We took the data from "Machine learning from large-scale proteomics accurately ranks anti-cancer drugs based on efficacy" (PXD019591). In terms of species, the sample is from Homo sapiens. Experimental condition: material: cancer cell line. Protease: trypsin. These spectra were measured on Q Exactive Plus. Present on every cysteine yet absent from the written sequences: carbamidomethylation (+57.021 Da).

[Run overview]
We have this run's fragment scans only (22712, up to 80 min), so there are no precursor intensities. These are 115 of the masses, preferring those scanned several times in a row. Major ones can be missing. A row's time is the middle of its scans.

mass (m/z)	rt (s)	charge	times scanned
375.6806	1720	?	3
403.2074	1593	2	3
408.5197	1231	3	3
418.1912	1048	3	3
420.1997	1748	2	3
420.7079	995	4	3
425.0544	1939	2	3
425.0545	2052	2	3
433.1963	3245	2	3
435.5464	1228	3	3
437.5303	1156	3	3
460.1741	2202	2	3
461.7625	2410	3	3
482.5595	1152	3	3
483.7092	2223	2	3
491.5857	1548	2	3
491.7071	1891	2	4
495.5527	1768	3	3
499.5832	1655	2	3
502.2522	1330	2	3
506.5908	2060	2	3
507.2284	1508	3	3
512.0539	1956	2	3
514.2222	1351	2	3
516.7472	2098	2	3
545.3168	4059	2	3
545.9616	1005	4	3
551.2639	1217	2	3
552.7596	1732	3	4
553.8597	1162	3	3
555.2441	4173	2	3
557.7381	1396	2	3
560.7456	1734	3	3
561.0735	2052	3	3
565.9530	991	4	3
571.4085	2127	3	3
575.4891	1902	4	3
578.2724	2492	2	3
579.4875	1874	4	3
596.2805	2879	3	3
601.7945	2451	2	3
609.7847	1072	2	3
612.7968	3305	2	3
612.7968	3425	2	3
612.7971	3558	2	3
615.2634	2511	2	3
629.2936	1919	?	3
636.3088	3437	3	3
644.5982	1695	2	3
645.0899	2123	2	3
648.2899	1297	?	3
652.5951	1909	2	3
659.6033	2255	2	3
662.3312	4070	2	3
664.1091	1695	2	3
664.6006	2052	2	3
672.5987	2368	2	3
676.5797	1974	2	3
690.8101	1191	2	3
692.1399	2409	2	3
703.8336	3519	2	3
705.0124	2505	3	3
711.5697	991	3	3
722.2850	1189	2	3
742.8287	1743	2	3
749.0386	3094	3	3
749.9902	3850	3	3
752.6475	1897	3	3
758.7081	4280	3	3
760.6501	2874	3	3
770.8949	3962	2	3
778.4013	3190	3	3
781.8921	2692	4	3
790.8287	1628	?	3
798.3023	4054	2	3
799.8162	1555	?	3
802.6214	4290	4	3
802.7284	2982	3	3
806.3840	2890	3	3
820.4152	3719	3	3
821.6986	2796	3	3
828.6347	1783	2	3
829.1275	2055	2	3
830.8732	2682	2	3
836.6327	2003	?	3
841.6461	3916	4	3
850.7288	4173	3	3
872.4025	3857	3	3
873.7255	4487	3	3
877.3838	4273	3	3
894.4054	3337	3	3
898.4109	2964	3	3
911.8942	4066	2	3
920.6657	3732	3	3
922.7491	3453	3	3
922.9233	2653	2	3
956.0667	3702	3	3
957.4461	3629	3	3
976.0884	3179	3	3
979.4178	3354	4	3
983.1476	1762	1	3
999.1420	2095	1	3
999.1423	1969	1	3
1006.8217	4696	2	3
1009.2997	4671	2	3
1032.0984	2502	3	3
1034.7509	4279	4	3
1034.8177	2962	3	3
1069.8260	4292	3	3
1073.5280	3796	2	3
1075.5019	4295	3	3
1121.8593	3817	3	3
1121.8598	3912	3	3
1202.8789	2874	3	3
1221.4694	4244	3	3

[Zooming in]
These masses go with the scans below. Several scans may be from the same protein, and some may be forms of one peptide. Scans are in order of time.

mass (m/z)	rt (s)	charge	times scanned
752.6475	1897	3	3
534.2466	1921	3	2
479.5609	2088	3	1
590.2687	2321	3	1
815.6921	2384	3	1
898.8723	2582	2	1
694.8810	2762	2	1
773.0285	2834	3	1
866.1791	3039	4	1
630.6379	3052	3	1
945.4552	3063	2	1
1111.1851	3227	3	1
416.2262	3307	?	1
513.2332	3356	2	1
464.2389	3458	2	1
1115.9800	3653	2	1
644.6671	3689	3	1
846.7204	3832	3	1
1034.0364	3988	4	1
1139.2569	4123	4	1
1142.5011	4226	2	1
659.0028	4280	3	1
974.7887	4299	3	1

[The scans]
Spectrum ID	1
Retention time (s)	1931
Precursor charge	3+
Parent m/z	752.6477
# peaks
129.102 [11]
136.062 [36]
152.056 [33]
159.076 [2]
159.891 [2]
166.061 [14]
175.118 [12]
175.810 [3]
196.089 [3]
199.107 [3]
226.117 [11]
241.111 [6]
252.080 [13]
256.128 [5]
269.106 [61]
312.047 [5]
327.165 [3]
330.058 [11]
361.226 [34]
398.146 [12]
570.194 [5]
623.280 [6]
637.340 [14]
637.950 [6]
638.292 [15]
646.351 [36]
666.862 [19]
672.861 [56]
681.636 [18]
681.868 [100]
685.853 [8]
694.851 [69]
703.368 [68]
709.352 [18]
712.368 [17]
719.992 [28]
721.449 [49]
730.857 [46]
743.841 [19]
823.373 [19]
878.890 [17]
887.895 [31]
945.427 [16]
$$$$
Interpreted peaks: no ion series assigned
Shortlist: no confident match

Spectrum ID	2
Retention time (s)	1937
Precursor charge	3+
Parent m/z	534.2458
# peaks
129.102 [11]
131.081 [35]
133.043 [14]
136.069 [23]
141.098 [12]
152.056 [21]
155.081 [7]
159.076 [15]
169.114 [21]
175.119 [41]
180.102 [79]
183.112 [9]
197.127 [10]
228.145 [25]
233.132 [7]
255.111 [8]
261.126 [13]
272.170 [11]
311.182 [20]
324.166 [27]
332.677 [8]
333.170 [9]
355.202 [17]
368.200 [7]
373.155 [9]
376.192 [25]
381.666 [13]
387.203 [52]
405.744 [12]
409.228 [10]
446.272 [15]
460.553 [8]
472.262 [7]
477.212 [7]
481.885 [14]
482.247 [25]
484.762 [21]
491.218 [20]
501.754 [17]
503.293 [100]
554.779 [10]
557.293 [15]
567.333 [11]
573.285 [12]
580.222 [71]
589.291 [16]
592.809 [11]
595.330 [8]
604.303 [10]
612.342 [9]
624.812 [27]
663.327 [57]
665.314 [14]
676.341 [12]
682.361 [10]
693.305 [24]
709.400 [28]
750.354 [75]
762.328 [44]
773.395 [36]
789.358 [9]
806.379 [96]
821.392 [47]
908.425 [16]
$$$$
Interpreted peaks: 175.119 y_1; 446.272 y_4; 503.293 y_5; 663.327 y_6; 750.354 y_7; 821.392 y_8; 908.425 y_9; 228.145 b_2; 580.222 b_5; 693.305 b_6; 311.182 b_3-H3PO4; 368.200 b_4-H3PO4; 482.247 b_5-H3PO4; 595.330 b_6-H3PO4; 682.361 b_7-H3PO4; 762.328 b_7-H2O; 381.666 b_7-H2O^2; 665.314 a_6; 131.081 internal SA-CO; 159.076 internal SA; 133.043 imm C(cam)
Shortlist: {"RAT(ph)GNLSASCGSALR": "almost certain, 99%"}
Protein: RUN and FYVE domain-containing protein 1 (RUFY1, Q96T51)

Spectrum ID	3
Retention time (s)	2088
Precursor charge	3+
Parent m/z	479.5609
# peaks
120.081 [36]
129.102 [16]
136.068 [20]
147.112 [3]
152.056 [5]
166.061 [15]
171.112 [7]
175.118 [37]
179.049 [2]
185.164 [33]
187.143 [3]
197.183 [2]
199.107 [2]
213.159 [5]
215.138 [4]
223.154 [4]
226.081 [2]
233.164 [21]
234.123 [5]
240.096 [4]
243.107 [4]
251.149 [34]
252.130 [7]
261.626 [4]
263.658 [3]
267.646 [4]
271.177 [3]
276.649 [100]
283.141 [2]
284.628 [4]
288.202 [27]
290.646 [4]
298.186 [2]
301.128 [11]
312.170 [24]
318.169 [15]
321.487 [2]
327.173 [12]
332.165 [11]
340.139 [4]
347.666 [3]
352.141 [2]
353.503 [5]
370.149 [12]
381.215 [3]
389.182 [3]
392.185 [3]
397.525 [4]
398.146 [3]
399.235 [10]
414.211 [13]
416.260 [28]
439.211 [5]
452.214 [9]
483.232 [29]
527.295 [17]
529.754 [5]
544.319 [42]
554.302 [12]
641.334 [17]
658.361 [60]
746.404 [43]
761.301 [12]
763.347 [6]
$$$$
Interpreted peaks: 175.118 y_1; 288.202 y_2; 416.260 y_3; 544.319 y_4; 658.361 y_5; 251.149 b_2; 414.211 b_3; 271.177 y_2-NH3; 399.235 y_3-NH3; 527.295 y_4-NH3; 641.334 y_5-NH3; 483.232 b_4-H3PO4; 290.646 b_5-H3PO4^2; 761.301 b_6-H2O; 223.154 a_2
Shortlist: {"IHYS(ph)PTNQQLR": "almost certain, 99%"}
Protein: Nuclear factor of activated T-cells, cytoplasmic 2 (NFATC2, Q13469)

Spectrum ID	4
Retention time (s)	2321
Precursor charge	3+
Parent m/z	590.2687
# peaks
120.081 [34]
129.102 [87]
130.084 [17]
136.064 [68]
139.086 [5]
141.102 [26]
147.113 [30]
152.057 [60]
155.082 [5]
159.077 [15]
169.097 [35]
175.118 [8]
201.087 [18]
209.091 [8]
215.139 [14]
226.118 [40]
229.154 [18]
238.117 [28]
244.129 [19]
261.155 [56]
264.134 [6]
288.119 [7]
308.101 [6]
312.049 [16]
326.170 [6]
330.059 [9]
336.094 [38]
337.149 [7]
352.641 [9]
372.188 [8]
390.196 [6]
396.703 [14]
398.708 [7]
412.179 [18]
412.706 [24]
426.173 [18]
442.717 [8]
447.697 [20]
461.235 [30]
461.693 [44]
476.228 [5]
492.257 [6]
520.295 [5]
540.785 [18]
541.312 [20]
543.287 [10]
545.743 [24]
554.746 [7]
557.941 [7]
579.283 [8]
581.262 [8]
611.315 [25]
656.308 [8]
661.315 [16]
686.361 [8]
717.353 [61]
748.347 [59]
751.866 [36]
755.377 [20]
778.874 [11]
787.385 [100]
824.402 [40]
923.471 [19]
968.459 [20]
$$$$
Interpreted peaks: 147.113 y_1; 261.155 y_2; 390.196 y_3; 461.235 y_4; 661.315 y_6; 748.347 y_7; 611.315 y_11^2; 717.353 y_13^2; 169.097 b_2; 336.094 b_3; 352.641 b_6^2; 426.173 b_7^2; 461.693 b_8^2; 554.746 b_10^2; 129.102 y_1-H2O; 130.084 y_1-NH3; 244.129 y_2-NH3; 372.188 y_3-H2O; 751.866 y_14-H3PO4^2; 787.385 y_15-H3PO4^2; 238.117 b_3-H3PO4; 824.402 b_8-H3PO4; 412.706 b_8-H3PO4^2; 923.471 b_9-H3PO4; 545.743 b_10-H2O^2; 581.262 b_11-H2O^2; 141.102 a_2; 308.101 a_3; 159.077 internal SA; 201.087 internal AE; 288.119 internal SAE; 686.361 internal PDRFAV; 120.081 imm F
Shortlist: {"PAS(ph)PDRFAVSAEAENK": "almost certain, 99%"}
Protein: Protein KHNYN (KHNYN, O15037)

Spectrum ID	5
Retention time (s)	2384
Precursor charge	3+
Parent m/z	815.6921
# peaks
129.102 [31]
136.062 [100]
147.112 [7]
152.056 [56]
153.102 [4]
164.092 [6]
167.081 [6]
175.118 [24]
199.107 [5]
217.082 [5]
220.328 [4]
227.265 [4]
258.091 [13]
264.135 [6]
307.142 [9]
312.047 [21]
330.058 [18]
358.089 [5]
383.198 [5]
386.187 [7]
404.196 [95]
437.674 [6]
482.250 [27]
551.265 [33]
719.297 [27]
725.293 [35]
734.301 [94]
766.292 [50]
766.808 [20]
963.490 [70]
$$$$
Interpreted peaks: 147.112 y_1; 307.142 y_2; 404.196 y_3; 551.265 y_4; 383.198 y_6^2; 963.490 y_8; 482.250 y_8^2; 129.102 y_1-H2O; 386.187 y_3-H2O; 199.107 b_2-NH3; 437.674 b_8-H2O^2
Shortlist: {"KSS(ph)PSHSTTSGETDPTTIFPCK": "less likely, 35%", "KS(ph)SPSHSTTSGETDPTTIFPCK": "less likely, 10%", "KSSPS(ph)HSTTSGETDPTTIFPCK": "less likely, 10%", "KSSPSHSTTS(ph)GETDPTTIFPCK": "less likely, 10%"}
The fragments leave the site open.
Protein: Transcriptional-regulating factor 1 (TRERF1, Q96PN7), if the peptide is right

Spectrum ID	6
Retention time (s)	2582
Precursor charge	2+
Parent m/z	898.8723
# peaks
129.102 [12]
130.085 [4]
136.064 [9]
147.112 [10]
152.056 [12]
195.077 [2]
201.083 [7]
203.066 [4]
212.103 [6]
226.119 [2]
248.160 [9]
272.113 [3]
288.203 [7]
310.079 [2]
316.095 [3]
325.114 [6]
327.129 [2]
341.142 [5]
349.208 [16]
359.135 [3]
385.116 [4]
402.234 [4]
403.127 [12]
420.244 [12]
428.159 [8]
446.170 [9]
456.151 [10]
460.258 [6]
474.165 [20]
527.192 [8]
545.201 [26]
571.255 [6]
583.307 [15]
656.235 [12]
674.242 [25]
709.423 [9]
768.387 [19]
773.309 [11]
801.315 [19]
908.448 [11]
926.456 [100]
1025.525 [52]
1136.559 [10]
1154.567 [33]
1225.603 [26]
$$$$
Interpreted peaks: 147.112 y_1; 248.160 y_2; 349.208 y_3; 420.244 y_4; 583.307 y_5; 768.387 y_7; 926.456 y_9; 1025.525 y_10; 1154.567 y_11; 1225.603 y_12; 203.066 b_2; 129.102 y_1-H2O; 130.085 y_1-NH3; 402.234 y_4-H2O; 908.448 y_9-H2O; 1136.559 y_11-H2O; 316.095 b_3-H2O; 403.127 b_4-H3PO4; 474.165 b_5-H3PO4; 545.201 b_6-H3PO4; 674.242 b_7-H3PO4; 773.309 b_8-H3PO4; 310.079 internal S(ph)AA
Shortlist: {"DSMS(ph)AAEVGTGQYATTK": "highly likely, 95%"}
Protein: a variant or close relative of Band 4.1-like protein 3 (EPB41L3, Q9Y2J2)

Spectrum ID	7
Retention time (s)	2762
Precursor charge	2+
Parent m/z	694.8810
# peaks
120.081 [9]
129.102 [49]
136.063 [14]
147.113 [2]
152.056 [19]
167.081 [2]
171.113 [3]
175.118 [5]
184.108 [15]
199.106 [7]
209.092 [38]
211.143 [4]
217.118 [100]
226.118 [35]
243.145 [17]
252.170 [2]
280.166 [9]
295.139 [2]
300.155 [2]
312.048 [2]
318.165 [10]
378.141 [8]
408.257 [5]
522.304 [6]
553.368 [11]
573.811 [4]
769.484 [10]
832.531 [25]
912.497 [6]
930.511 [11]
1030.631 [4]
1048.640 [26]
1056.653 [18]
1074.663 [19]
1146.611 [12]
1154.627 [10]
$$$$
Interpreted peaks: 217.118 y_2; 318.165 y_3; 769.484 y_7; 1146.611 y_10; 573.811 y_10^2; 243.145 b_2; 199.106 y_2-H2O; 300.155 y_3-H2O; 1048.640 y_10-H3PO4; 226.118 b_2-NH3; 522.304 b_5-H3PO4; 1074.663 b_10-H3PO4; 1154.627 b_10-H2O; 211.143 internal PL; 378.141 internal PLS(ph); 553.368 internal PIKLT
Shortlist: {"NKPLS(ph)PIKLTPT": "highly likely, 85%"}
Protein: Replication factor C subunit 1 (RFC1, P35251)

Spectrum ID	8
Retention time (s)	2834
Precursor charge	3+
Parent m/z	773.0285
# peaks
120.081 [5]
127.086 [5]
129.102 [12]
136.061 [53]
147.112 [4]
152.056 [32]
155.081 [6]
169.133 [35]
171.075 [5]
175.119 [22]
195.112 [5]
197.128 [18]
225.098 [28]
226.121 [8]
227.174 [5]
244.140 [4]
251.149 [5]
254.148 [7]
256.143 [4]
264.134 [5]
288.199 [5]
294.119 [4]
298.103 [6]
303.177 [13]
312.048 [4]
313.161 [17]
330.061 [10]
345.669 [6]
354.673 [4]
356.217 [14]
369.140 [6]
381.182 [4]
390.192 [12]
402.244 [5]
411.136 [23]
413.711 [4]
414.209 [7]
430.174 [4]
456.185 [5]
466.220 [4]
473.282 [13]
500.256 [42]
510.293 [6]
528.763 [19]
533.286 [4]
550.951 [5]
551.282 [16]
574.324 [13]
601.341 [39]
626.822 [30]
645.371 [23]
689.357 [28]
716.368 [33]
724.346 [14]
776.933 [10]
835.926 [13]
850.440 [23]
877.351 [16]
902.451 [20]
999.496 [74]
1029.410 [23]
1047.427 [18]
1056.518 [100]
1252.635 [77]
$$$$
Interpreted peaks: 175.119 y_1; 303.177 y_2; 402.244 y_3; 473.282 y_4; 601.341 y_5; 716.368 y_6; 902.451 y_7; 999.496 y_8; 500.256 y_8^2; 1056.518 y_9; 528.763 y_9^2; 1252.635 y_11; 626.822 y_11^2; 244.140 b_2; 411.136 b_3; 877.351 b_9; 313.161 b_3-H3PO4; 294.119 b_5-H2O^2; 354.673 b_8-H3PO4^2; 390.192 b_9-H3PO4^2; 430.174 b_9-H2O^2; 1047.427 b_11-H2O; 127.086 internal PG-CO; 155.081 internal PG; 169.133 internal PV-CO; 195.112 internal PP; 197.128 internal PV; 254.148 internal PVG; 456.185 internal GPWD
Shortlist: {"SRS(ph)PPGSGASTPVGPWDQAVQR": "highly likely, 90%"}
Protein: Protein phosphatase Slingshot homolog 3 (SSH3, Q8TE77)

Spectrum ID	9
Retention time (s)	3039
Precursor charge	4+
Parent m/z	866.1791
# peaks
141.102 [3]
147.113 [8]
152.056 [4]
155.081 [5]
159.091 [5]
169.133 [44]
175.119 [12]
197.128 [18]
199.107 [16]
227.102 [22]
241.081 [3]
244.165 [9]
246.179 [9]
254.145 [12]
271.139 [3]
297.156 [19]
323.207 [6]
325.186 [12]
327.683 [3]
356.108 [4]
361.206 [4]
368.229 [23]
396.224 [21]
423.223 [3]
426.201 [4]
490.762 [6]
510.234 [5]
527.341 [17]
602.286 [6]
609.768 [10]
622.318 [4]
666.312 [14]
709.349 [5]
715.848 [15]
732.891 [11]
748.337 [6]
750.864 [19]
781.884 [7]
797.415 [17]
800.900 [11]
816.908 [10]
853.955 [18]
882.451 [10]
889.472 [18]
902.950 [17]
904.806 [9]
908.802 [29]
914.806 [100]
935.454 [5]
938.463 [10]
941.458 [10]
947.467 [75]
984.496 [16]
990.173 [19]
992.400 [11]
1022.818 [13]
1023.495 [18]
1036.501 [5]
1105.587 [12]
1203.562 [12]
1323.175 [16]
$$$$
Interpreted peaks: 175.119 y_1; 527.341 y_4; 781.884 y_14^2; 902.950 y_16^2; 938.463 y_17^2; 947.467 y_25^3; 297.156 b_4; 396.224 b_5; 622.318 b_7; 732.891 y_14-H3PO4^2; 797.415 y_15-H3PO4^2; 853.955 y_16-H3PO4^2; 889.472 y_17-H3PO4^2; 1323.175 y_24-H3PO4^2; 368.229 a_5; 323.207 internal PPK; 325.186 internal GAPV; 423.223 internal PVPE; 709.349 internal PPKEEQ
Shortlist: {"AGAPVPEPPKEEQQQALEQFAAAAAHST(ph)PVRR": "more likely than not, 65%", "AGAPVPEPPKEEQQQALEQFAAAAAHS(ph)TPVRR": "less likely, 25%"}
The fragments leave the site open.
Protein: Band 4.1-like protein 3 (EPB41L3, Q9Y2J2)

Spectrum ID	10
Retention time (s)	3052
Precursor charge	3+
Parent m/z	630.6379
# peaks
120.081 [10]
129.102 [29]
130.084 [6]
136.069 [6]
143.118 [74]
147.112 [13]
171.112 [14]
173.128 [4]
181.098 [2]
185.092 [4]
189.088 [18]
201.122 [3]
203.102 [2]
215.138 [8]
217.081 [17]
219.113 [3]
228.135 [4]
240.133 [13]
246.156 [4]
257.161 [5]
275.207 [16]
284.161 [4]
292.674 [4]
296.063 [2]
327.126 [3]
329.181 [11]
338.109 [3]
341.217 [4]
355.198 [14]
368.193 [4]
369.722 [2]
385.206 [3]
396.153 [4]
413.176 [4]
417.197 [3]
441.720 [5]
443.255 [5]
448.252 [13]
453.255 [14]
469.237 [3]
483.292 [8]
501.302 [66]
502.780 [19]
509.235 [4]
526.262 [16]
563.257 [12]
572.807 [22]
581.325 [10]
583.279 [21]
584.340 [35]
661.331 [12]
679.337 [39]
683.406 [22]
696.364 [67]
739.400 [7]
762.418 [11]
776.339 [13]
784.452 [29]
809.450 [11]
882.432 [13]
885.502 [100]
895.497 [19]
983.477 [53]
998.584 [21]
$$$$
Interpreted peaks: 147.112 y_1; 275.207 y_2; 501.302 y_4; 882.432 y_7; 441.720 y_7^2; 983.477 y_8; 171.112 b_2; 338.109 b_3; 129.102 y_1-H2O; 130.084 y_1-NH3; 483.292 y_4-H2O; 584.340 y_5-H3PO4; 292.674 y_5-H3PO4^2; 683.406 y_6-H3PO4; 784.452 y_7-H3PO4; 885.502 y_8-H3PO4; 443.255 y_8-H3PO4^2; 998.584 y_9-H3PO4; 240.133 b_3-H3PO4; 368.193 b_4-H3PO4; 469.237 b_5-H3PO4; 583.279 b_6-H3PO4; 696.364 b_7-H3PO4; 776.339 b_7-H2O; 809.450 b_8-H3PO4; 143.118 a_2; 173.128 internal TV-CO; 185.092 internal TT-H2O; 201.122 internal TV; 203.102 internal TT; 215.138 internal IT; 228.135 internal NL; 296.063 internal S(ph)Q; 329.181 internal TNL; 341.217 internal NLI; 355.198 internal PEK
Shortlist: {"GIS(ph)QTNLITTVT(ph)PEKK": "highly likely, 90%", "GISQT(ph)NLITTVT(ph)PEKK": "less likely, 5%"}
The fragments leave the site open.
Protein: Band 4.1-like protein 3 (EPB41L3, Q9Y2J2)

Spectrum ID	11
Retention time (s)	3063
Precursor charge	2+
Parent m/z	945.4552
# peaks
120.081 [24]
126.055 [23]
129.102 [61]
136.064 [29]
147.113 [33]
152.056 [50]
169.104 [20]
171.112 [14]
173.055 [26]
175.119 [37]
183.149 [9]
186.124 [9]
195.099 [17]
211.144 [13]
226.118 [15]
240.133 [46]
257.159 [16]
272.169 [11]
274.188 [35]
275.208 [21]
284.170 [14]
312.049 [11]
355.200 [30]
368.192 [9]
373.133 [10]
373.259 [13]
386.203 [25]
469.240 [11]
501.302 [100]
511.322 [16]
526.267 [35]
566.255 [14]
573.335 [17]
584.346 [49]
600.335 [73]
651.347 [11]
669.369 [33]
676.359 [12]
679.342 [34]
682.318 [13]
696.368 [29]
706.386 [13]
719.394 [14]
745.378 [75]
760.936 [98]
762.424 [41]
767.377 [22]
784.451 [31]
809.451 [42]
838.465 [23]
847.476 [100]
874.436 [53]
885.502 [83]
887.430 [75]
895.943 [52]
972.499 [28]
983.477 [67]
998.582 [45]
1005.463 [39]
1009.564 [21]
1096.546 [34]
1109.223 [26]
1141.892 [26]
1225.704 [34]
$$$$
The same neutral mass as scan 10, in a different charge state and at about the same time. A modification may sit on another residue here, which would move the fragments between the two sites. Shared peaks include scan 10's b_2, y_1, y_2, y_4 and y_8.
Interpreted peaks: 147.113 y_1; 275.208 y_2; 501.302 y_4; 682.318 y_5; 983.477 y_8; 171.112 b_2; 386.203 b_4; 129.102 y_1-H2O; 784.451 y_7-H3PO4; 885.502 y_8-H3PO4; 998.582 y_9-H3PO4; 1225.704 y_11-H3PO4; 240.133 b_3-H2O; 368.192 b_4-H2O; 469.240 b_5-H3PO4; 696.368 b_7-H3PO4; 809.451 b_8-H3PO4
Shortlist: {"GISQT(ph)NLITTVT(ph)PEKK": "highly likely, 90%", "GIS(ph)QTNLITTVT(ph)PEKK": "less likely, 5%"}
The fragments leave the site open.
Protein: Band 4.1-like protein 3 (EPB41L3, Q9Y2J2)

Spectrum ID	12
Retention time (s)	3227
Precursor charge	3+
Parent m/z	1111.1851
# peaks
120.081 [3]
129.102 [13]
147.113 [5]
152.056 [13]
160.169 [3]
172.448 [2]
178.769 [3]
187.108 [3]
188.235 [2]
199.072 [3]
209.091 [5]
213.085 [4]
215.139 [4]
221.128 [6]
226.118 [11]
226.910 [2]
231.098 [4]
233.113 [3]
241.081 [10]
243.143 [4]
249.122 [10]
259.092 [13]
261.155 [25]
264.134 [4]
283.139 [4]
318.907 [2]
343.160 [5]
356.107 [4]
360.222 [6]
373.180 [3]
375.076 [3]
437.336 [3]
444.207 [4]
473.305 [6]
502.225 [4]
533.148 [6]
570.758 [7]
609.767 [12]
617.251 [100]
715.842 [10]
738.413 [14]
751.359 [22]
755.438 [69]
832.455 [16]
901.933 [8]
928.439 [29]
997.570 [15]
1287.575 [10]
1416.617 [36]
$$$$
Interpreted peaks: 147.113 y_1; 261.155 y_2; 360.222 y_3; 473.305 y_4; 755.438 y_7; 997.570 y_9; 901.933 y_16^2; 373.180 b_3; 502.225 b_4; 617.251 b_5; 928.439 b_8; 1287.575 b_11; 1416.617 b_12; 129.102 y_1-H2O; 243.143 y_2-H2O; 738.413 y_7-NH3; 570.758 b_10-H2O^2; 187.108 internal SV; 213.085 internal DP; 215.139 internal TL; 231.098 internal TE; 241.081 internal EE-H2O; 259.092 internal EE; 283.139 internal PGQ; 533.148 internal AMYS(ph)
Shortlist: {"SREEDPTLTEEEISAMYS(ph)SVNKPGQLVNK": "less likely, 25%", "SREEDPTLTEEEIS(ph)AMYSSVNKPGQLVNK": "less likely, 25%", "SREEDPTLTEEEISAMY(ph)SSVNKPGQLVNK": "less likely, 20%", "SREEDPTLTEEEISAMYSS(ph)VNKPGQLVNK": "less likely, 15%"}
The fragments leave the site open.
Protein: Phosphoprotein associated with glycosphingolipid-enriched microdomains 1 (PAG1, Q9NWQ8)

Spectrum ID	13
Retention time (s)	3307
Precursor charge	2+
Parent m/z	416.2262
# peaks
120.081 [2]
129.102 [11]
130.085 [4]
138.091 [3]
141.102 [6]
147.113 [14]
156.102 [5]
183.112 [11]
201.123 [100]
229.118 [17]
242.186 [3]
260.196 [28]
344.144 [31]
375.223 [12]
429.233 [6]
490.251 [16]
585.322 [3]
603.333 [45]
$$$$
Interpreted peaks: 147.113 y_1; 260.196 y_2; 375.223 y_3; 490.251 y_4; 603.333 y_5; 229.118 b_2; 129.102 y_1-H2O; 130.085 y_1-NH3; 242.186 y_2-H2O; 585.322 y_5-H2O; 201.123 a_2; 344.144 internal LDD
Shortlist: {"DLLDDLK": "more likely than not, 70%", "DLIDDLK": "less likely, 20%"}
The I/L forms fit the peaks equally well.
Protein: Annexin A5 (ANXA5, P08758) (or a close relative)

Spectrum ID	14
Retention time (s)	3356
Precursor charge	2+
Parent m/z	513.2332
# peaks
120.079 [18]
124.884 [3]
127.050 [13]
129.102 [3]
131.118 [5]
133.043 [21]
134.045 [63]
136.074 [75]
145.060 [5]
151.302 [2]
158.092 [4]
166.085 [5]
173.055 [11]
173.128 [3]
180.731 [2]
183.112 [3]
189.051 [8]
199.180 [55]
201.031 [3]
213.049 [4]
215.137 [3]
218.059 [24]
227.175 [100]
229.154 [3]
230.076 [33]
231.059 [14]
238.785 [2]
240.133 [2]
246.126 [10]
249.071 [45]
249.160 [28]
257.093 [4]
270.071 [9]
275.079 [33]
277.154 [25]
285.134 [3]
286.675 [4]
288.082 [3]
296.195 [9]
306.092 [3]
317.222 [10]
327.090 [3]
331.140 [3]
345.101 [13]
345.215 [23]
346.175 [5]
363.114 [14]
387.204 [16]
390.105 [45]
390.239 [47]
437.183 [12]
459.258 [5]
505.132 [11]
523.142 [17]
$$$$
Interpreted peaks: 134.045 y_1; 249.071 y_2; 306.092 y_3; 363.114 y_4; 523.142 y_5; 227.175 b_2; 390.239 b_3; 231.059 y_2-H2O; 288.082 y_3-H2O; 345.101 y_4-H2O; 505.132 y_5-H2O; 199.180 a_2; 145.060 internal GD-CO; 173.055 internal GD; 218.059 internal CG; 230.076 internal GGD; 249.160 internal LY-CO; 275.079 internal CGG; 277.154 internal LY; 331.140 internal LCG; 390.105 internal CGGD; 437.183 internal YLC; 133.043 imm C(cam); 136.074 imm Y
Shortlist: {"LLYLCGGDD": "almost certain, 99%"}
Protein: Annexin A2 (ANXA2, P07355) (or a close relative)

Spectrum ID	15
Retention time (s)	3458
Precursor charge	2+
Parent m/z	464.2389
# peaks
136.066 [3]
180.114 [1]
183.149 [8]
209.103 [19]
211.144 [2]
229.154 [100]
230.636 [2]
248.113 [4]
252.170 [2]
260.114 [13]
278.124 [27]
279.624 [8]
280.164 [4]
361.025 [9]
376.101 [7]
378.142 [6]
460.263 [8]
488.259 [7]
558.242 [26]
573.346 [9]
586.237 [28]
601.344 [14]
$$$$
Interpreted peaks: 229.154 y_2; 209.103 b_2; 376.101 b_3; 586.237 b_5; 211.144 y_2-H2O; 278.124 b_3-H3PO4; 488.259 b_5-H3PO4; 601.344 b_6-H3PO4; 558.242 a_5; 378.142 internal S(ph)PI
Shortlist: {"HAS(ph)PILPI": "almost certain, 99%"}
Protein: Lamina-associated polypeptide 2, isoforms beta/gamma (TMPO, P42167)

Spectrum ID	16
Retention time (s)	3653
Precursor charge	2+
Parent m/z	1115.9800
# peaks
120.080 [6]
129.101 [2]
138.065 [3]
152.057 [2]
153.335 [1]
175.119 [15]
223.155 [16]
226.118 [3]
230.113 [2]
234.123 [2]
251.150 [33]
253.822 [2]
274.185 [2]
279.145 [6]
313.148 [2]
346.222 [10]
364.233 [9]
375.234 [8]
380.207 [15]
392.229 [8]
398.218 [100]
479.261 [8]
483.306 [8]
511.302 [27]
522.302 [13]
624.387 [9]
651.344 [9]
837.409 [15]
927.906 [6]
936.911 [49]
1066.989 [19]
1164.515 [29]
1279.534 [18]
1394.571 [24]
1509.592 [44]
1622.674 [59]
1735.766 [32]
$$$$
Interpreted peaks: 175.119 y_1; 274.185 y_2; 375.234 y_3; 522.302 y_4; 651.344 y_5; 837.409 y_7; 398.218 b_3; 511.302 b_4; 624.387 b_5; 1164.515 y_10-H3PO4; 1279.534 y_11-H3PO4; 1509.592 y_13-H3PO4; 1622.674 y_14-H3PO4; 1735.766 y_15-H3PO4; 936.911 y_16-H3PO4^2; 380.207 b_3-H2O; 483.306 a_4; 1066.989 precursor-H3PO4^2; 223.155 internal IH-CO; 251.150 internal IH; 364.233 internal IHL; 479.261 internal HLLD; 120.080 imm F
Shortlist: {"FIHLLDDDES(ph)EGEEFTVR": "almost certain, 99%"}
Protein: Recombining binding protein suppressor of hairless (RBPJ, Q06330)

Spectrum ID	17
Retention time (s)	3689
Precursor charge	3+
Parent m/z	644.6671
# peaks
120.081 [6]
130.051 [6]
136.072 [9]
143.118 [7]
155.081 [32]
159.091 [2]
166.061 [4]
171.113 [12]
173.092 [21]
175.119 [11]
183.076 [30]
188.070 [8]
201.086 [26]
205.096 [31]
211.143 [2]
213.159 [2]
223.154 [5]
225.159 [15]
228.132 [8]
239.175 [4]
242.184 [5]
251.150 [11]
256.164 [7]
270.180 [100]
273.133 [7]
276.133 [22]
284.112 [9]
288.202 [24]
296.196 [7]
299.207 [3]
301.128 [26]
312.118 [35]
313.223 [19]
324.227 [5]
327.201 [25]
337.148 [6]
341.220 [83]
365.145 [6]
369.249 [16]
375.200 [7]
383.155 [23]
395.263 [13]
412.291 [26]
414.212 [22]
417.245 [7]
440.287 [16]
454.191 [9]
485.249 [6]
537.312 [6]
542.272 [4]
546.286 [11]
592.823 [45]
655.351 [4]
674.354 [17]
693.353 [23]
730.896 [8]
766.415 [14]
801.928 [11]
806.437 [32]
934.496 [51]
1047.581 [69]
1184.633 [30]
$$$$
Interpreted peaks: 175.119 y_1; 288.202 y_2; 417.245 y_3; 546.286 y_4; 693.353 y_5; 806.437 y_6; 934.496 y_7; 1047.581 y_8; 1184.633 y_9; 592.823 y_9^2; 674.354 y_10^2; 730.896 y_11^2; 766.415 y_12^2; 801.928 y_13^2; 201.086 b_2; 183.076 b_2-H2O; 312.118 b_3-H2O; 383.155 b_4-H2O; 454.191 b_5-H2O; 173.092 a_2; 223.154 internal HL-CO; 251.150 internal HL; 256.164 internal AAI; 273.133 internal YH-CO; 301.128 internal YH; 414.212 internal IYH; 485.249 internal AIYH; 542.272 internal YHLQ; 120.081 imm F
Shortlist: {"EAEAAIYHLQLFEELR": "almost certain, 99%"}
Protein: Pyruvate kinase PKM (PKM, P14618)

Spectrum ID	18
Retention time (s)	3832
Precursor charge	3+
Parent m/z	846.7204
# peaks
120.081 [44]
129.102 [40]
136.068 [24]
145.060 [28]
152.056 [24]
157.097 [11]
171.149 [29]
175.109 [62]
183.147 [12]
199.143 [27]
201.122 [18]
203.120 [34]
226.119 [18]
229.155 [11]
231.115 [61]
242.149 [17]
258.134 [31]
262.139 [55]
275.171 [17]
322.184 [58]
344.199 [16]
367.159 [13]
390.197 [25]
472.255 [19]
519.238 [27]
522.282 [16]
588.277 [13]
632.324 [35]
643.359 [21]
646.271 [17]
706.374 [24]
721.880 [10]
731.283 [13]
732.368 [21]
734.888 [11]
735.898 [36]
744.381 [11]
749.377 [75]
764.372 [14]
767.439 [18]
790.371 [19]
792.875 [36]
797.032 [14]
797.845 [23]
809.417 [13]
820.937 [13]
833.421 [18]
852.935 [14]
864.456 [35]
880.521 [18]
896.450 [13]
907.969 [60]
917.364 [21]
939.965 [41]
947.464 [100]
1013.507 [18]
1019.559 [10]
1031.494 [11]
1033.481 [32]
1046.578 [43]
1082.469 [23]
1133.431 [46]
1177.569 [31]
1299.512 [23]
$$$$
Interpreted peaks: 175.109 y_2; 262.139 y_3; 522.282 y_5; 731.283 b_6; 917.364 b_7; 1133.431 b_9; 1082.469 b_18^2; 157.097 y_2-H2O; 226.119 b_2-H2O; 1299.512 b_11-H3PO4; 1033.481 b_18-H3PO4^2; 120.081 imm F
Shortlist: {"DKDDQEWESPS(ph)PPKPTVFISGV": "more likely than not, 65%", "DKDDQEWESPSPPKPT(ph)VFISGV": "less likely, 15%", "DKDDQEWES(ph)PSPPKPTVFISGV": "less likely, 10%"}
The fragments leave the site open.
Protein: Death-associated protein 1 (DAP, P51397)

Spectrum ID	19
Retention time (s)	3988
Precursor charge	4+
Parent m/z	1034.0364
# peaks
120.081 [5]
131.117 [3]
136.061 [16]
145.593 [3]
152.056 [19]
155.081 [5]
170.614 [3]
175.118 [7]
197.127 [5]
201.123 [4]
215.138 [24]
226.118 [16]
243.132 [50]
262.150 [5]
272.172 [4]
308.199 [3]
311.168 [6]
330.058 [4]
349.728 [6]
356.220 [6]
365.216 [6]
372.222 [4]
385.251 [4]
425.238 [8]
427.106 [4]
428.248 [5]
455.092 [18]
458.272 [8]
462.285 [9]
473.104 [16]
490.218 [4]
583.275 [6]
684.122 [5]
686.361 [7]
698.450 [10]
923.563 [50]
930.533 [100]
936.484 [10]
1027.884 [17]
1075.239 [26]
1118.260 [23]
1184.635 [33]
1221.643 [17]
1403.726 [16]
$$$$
Interpreted peaks: 175.118 y_1; 698.450 y_6; 349.728 y_6^2; 385.251 y_7^2; 923.563 y_9; 462.285 y_9^2; 930.533 y_18^2; 936.484 y_26^3; 243.132 b_2; 356.220 b_3; 215.138 a_2; 155.081 internal PG; 201.123 internal SL; 226.118 internal PGA
Shortlist: {"LELQSLEAAEIEPEAQAQRS(ph)PRPTGSDLLPGAPILSLR": "about even, 50%", "LELQS(ph)LEAAEIEPEAQAQRSPRPTGSDLLPGAPILSLR": "less likely, 5%"}
The fragments leave the site open.
Protein: Serine/threonine-protein kinase 11-interacting protein (STK11IP, Q8N1F8), if the peptide is right

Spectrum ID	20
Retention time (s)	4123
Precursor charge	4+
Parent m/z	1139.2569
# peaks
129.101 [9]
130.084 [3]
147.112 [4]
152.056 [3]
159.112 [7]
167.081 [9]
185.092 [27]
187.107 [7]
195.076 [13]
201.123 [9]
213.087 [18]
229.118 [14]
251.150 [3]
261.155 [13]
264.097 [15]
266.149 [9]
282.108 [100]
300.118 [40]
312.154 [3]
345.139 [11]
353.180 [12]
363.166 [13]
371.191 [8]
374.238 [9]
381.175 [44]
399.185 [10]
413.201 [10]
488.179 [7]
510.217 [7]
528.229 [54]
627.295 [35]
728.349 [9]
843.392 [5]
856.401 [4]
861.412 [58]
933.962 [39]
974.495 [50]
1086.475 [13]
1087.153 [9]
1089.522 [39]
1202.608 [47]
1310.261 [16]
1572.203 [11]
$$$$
Interpreted peaks: 147.112 y_1; 261.155 y_2; 374.238 y_3; 861.412 y_7; 974.495 y_8; 1089.522 y_9; 1202.608 y_10; 933.962 y_16^2; 213.087 b_2; 300.118 b_3; 399.185 b_4; 528.229 b_5; 627.295 b_6; 728.349 b_7; 856.401 b_8; 129.101 y_1-H2O; 130.084 y_1-NH3; 843.392 y_7-H2O; 195.076 b_2-H2O; 282.108 b_3-H2O; 381.175 b_4-H2O; 510.217 b_5-H2O; 185.092 a_2; 371.191 a_4; 159.112 internal SV-CO; 187.107 internal SV; 201.123 internal VT; 229.118 internal VE; 251.150 internal HL; 345.139 internal TQD; 413.201 internal PSVE; 488.179 internal PTCE
Shortlist: {"DPSVEVTQDLIDES(ph)EEERFEEMPETSHLIDLPTCELNK": "highly likely, 85%"}
Protein: Serine/threonine-protein phosphatase 4 regulatory subunit 3B (PPP4R3B, Q5MIZ7)

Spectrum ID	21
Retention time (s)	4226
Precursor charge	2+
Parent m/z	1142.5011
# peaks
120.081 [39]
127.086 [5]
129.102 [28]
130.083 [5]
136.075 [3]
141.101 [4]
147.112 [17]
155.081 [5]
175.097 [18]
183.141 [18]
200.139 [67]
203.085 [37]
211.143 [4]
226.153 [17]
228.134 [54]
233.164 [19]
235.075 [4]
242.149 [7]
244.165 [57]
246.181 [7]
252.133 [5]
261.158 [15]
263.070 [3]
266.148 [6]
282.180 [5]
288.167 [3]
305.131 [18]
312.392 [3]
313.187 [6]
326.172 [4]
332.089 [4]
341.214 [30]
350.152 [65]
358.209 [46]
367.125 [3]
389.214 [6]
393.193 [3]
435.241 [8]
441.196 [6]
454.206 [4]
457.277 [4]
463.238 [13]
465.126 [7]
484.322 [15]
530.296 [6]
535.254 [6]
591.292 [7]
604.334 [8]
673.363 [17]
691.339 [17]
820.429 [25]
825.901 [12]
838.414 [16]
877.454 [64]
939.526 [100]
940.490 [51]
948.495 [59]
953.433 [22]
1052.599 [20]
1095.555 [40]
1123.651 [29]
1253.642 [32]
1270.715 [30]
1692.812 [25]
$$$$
Interpreted peaks: 147.112 y_1; 244.165 y_2; 358.209 y_3; 457.277 y_4; 228.134 b_2; 341.214 b_3; 129.102 y_1-H2O; 226.153 y_2-H2O; 673.363 y_6-H3PO4; 820.429 y_7-H3PO4; 877.454 y_8-H3PO4; 948.495 y_9-H3PO4; 1095.555 y_10-H3PO4; 1253.642 y_12-H3PO4; 691.339 y_13-H3PO4^2; 200.139 a_2; 235.075 internal SM(ox); 263.070 internal M(ox)D; 465.126 internal DSM(ox)D; 120.081 imm F
Shortlist: {"NLIDSM(ox)DQSAFAGFS(ph)FVNPK": "almost certain, 98%"}
Protein: Protein kinase C delta type (PRKCD, Q05655)

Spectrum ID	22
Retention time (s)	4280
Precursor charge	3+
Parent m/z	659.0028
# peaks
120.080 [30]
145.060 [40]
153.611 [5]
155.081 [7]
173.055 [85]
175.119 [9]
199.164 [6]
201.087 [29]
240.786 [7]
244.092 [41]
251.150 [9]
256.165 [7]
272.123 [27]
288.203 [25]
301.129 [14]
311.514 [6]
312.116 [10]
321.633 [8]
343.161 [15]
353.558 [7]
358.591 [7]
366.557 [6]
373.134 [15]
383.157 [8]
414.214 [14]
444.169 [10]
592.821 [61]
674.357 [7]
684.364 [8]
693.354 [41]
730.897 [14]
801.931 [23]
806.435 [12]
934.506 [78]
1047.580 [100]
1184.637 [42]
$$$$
Against scan 17, the neutral mass is about 43.01 Da heavier. The peaks in common include scan 17's y_6, y_7, y_8, y_9, y_9^2, y_10^2, y_11^2 and y_13^2. Shifted by that mass: scan 17's b_2 to 244.092.
Interpreted peaks: 175.119 y_1; 288.203 y_2; 693.354 y_5; 806.435 y_6; 934.506 y_7; 1047.580 y_8; 1184.637 y_9; 592.821 y_9^2; 674.357 y_10^2; 730.897 y_11^2; 801.931 y_13^2; 173.055 b_1; 244.092 b_2; 373.134 b_3; 444.169 b_4; 145.060 a_1; 201.087 internal AE; 251.150 internal HL; 256.165 internal AAI; 272.123 internal AEA; 301.129 internal YH; 343.161 internal AEAA; 414.214 internal IYH; 120.080 imm F
Shortlist: {"(carb)-EAEAAIYHLQLFEELR": "highly likely, 90%"}
Protein: Pyruvate kinase PKM (PKM, P14618)

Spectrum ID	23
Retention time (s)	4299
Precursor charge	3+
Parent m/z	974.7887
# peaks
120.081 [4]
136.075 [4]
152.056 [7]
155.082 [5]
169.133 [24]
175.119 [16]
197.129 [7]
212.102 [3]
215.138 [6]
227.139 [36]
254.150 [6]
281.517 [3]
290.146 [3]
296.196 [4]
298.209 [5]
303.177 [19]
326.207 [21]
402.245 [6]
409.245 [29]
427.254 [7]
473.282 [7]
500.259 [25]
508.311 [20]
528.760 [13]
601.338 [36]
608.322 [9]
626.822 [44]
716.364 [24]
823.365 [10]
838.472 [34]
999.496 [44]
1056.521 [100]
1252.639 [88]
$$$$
Interpreted peaks: 175.119 y_1; 303.177 y_2; 402.245 y_3; 473.282 y_4; 601.338 y_5; 716.364 y_6; 999.496 y_8; 1056.521 y_9; 528.760 y_9^2; 1252.639 y_11; 626.822 y_11^2; 227.139 b_2; 326.207 b_3; 427.254 b_4; 409.245 b_4-H2O; 508.311 b_5-H2O; 838.472 b_8-H3PO4; 298.209 a_3; 155.082 internal PG; 169.133 internal PV-CO; 197.129 internal PV; 254.150 internal PVG
Shortlist: {"(ac)-ALVTVSRS(ph)PPGS(ph)GASTPVGPWDQAVQR": "less likely, 30%", "(ac)-ALVTVSRS(ph)PPGSGAST(ph)PVGPWDQAVQR": "less likely, 30%", "(ac)-ALVTVSRS(ph)PPGSGAS(ph)TPVGPWDQAVQR": "less likely, 20%"}
The fragments leave the site open.
Protein: Protein phosphatase Slingshot homolog 3 (SSH3, Q8TE77), if the peptide is right

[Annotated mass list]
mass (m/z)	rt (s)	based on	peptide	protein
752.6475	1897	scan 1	unlabelled	-
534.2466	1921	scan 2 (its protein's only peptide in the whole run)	RAT(ph)GNLSASCGSALR	RUFY1 (rests on one peptide)
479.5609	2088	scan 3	IHYS(ph)PTNQQLR	NFATC2
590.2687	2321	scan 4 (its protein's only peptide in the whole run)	PAS(ph)PDRFAVSAEAENK	KHNYN (rests on one peptide)
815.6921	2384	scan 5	KSS(ph)PSHSTTSGETDPTTIFPCK (only a guess)	TRERF1, if the peptide is right
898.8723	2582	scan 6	DSMS(ph)AAEVGTGQYATTK	a variant or close relative of EPB41L3
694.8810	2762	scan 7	NKPLS(ph)PIKLTPT	RFC1
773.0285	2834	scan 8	SRS(ph)PPGSGASTPVGPWDQAVQR	SSH3
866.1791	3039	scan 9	AGAPVPEPPKEEQQQALEQFAAAAAHST(ph)PVRR (site uncertain)	EPB41L3
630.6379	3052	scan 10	GIS(ph)QTNLITTVT(ph)PEKK (site uncertain)	EPB41L3
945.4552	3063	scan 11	GISQT(ph)NLITTVT(ph)PEKK (site uncertain)	EPB41L3
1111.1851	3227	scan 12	SREEDPTLTEEEISAMYS(ph)SVNKPGQLVNK (site uncertain)	PAG1
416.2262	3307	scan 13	DLLDDLK (I or L uncertain)	ANXA5 (or a close relative)
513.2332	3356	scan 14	LLYLCGGDD	ANXA2 (or a close relative)
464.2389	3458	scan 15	HAS(ph)PILPI	TMPO
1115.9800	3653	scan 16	FIHLLDDDES(ph)EGEEFTVR	RBPJ
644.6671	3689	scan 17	EAEAAIYHLQLFEELR	PKM
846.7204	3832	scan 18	DKDDQEWESPS(ph)PPKPTVFISGV (site uncertain)	DAP
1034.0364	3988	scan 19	LELQSLEAAEIEPEAQAQRS(ph)PRPTGSDLLPGAPILSLR (uncertain)	STK11IP, if the peptide is right
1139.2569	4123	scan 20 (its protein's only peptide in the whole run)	DPSVEVTQDLIDES(ph)EEERFEEMPETSHLIDLPTCELNK	PPP4R3B (rests on one peptide)
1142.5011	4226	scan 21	NLIDSM(ox)DQSAFAGFS(ph)FVNPK	PRKCD
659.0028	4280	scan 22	(carb)-EAEAAIYHLQLFEELR	PKM
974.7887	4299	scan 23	(ac)-ALVTVSRS(ph)PPGS(ph)GASTPVGPWDQAVQR (only a guess)	SSH3, if the peptide is right

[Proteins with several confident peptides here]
- Scans 6, 9, 10 and 11: 3 peptides of Band 4.1-like protein 3 (EPB41L3, Q9Y2J2) or of its close relatives.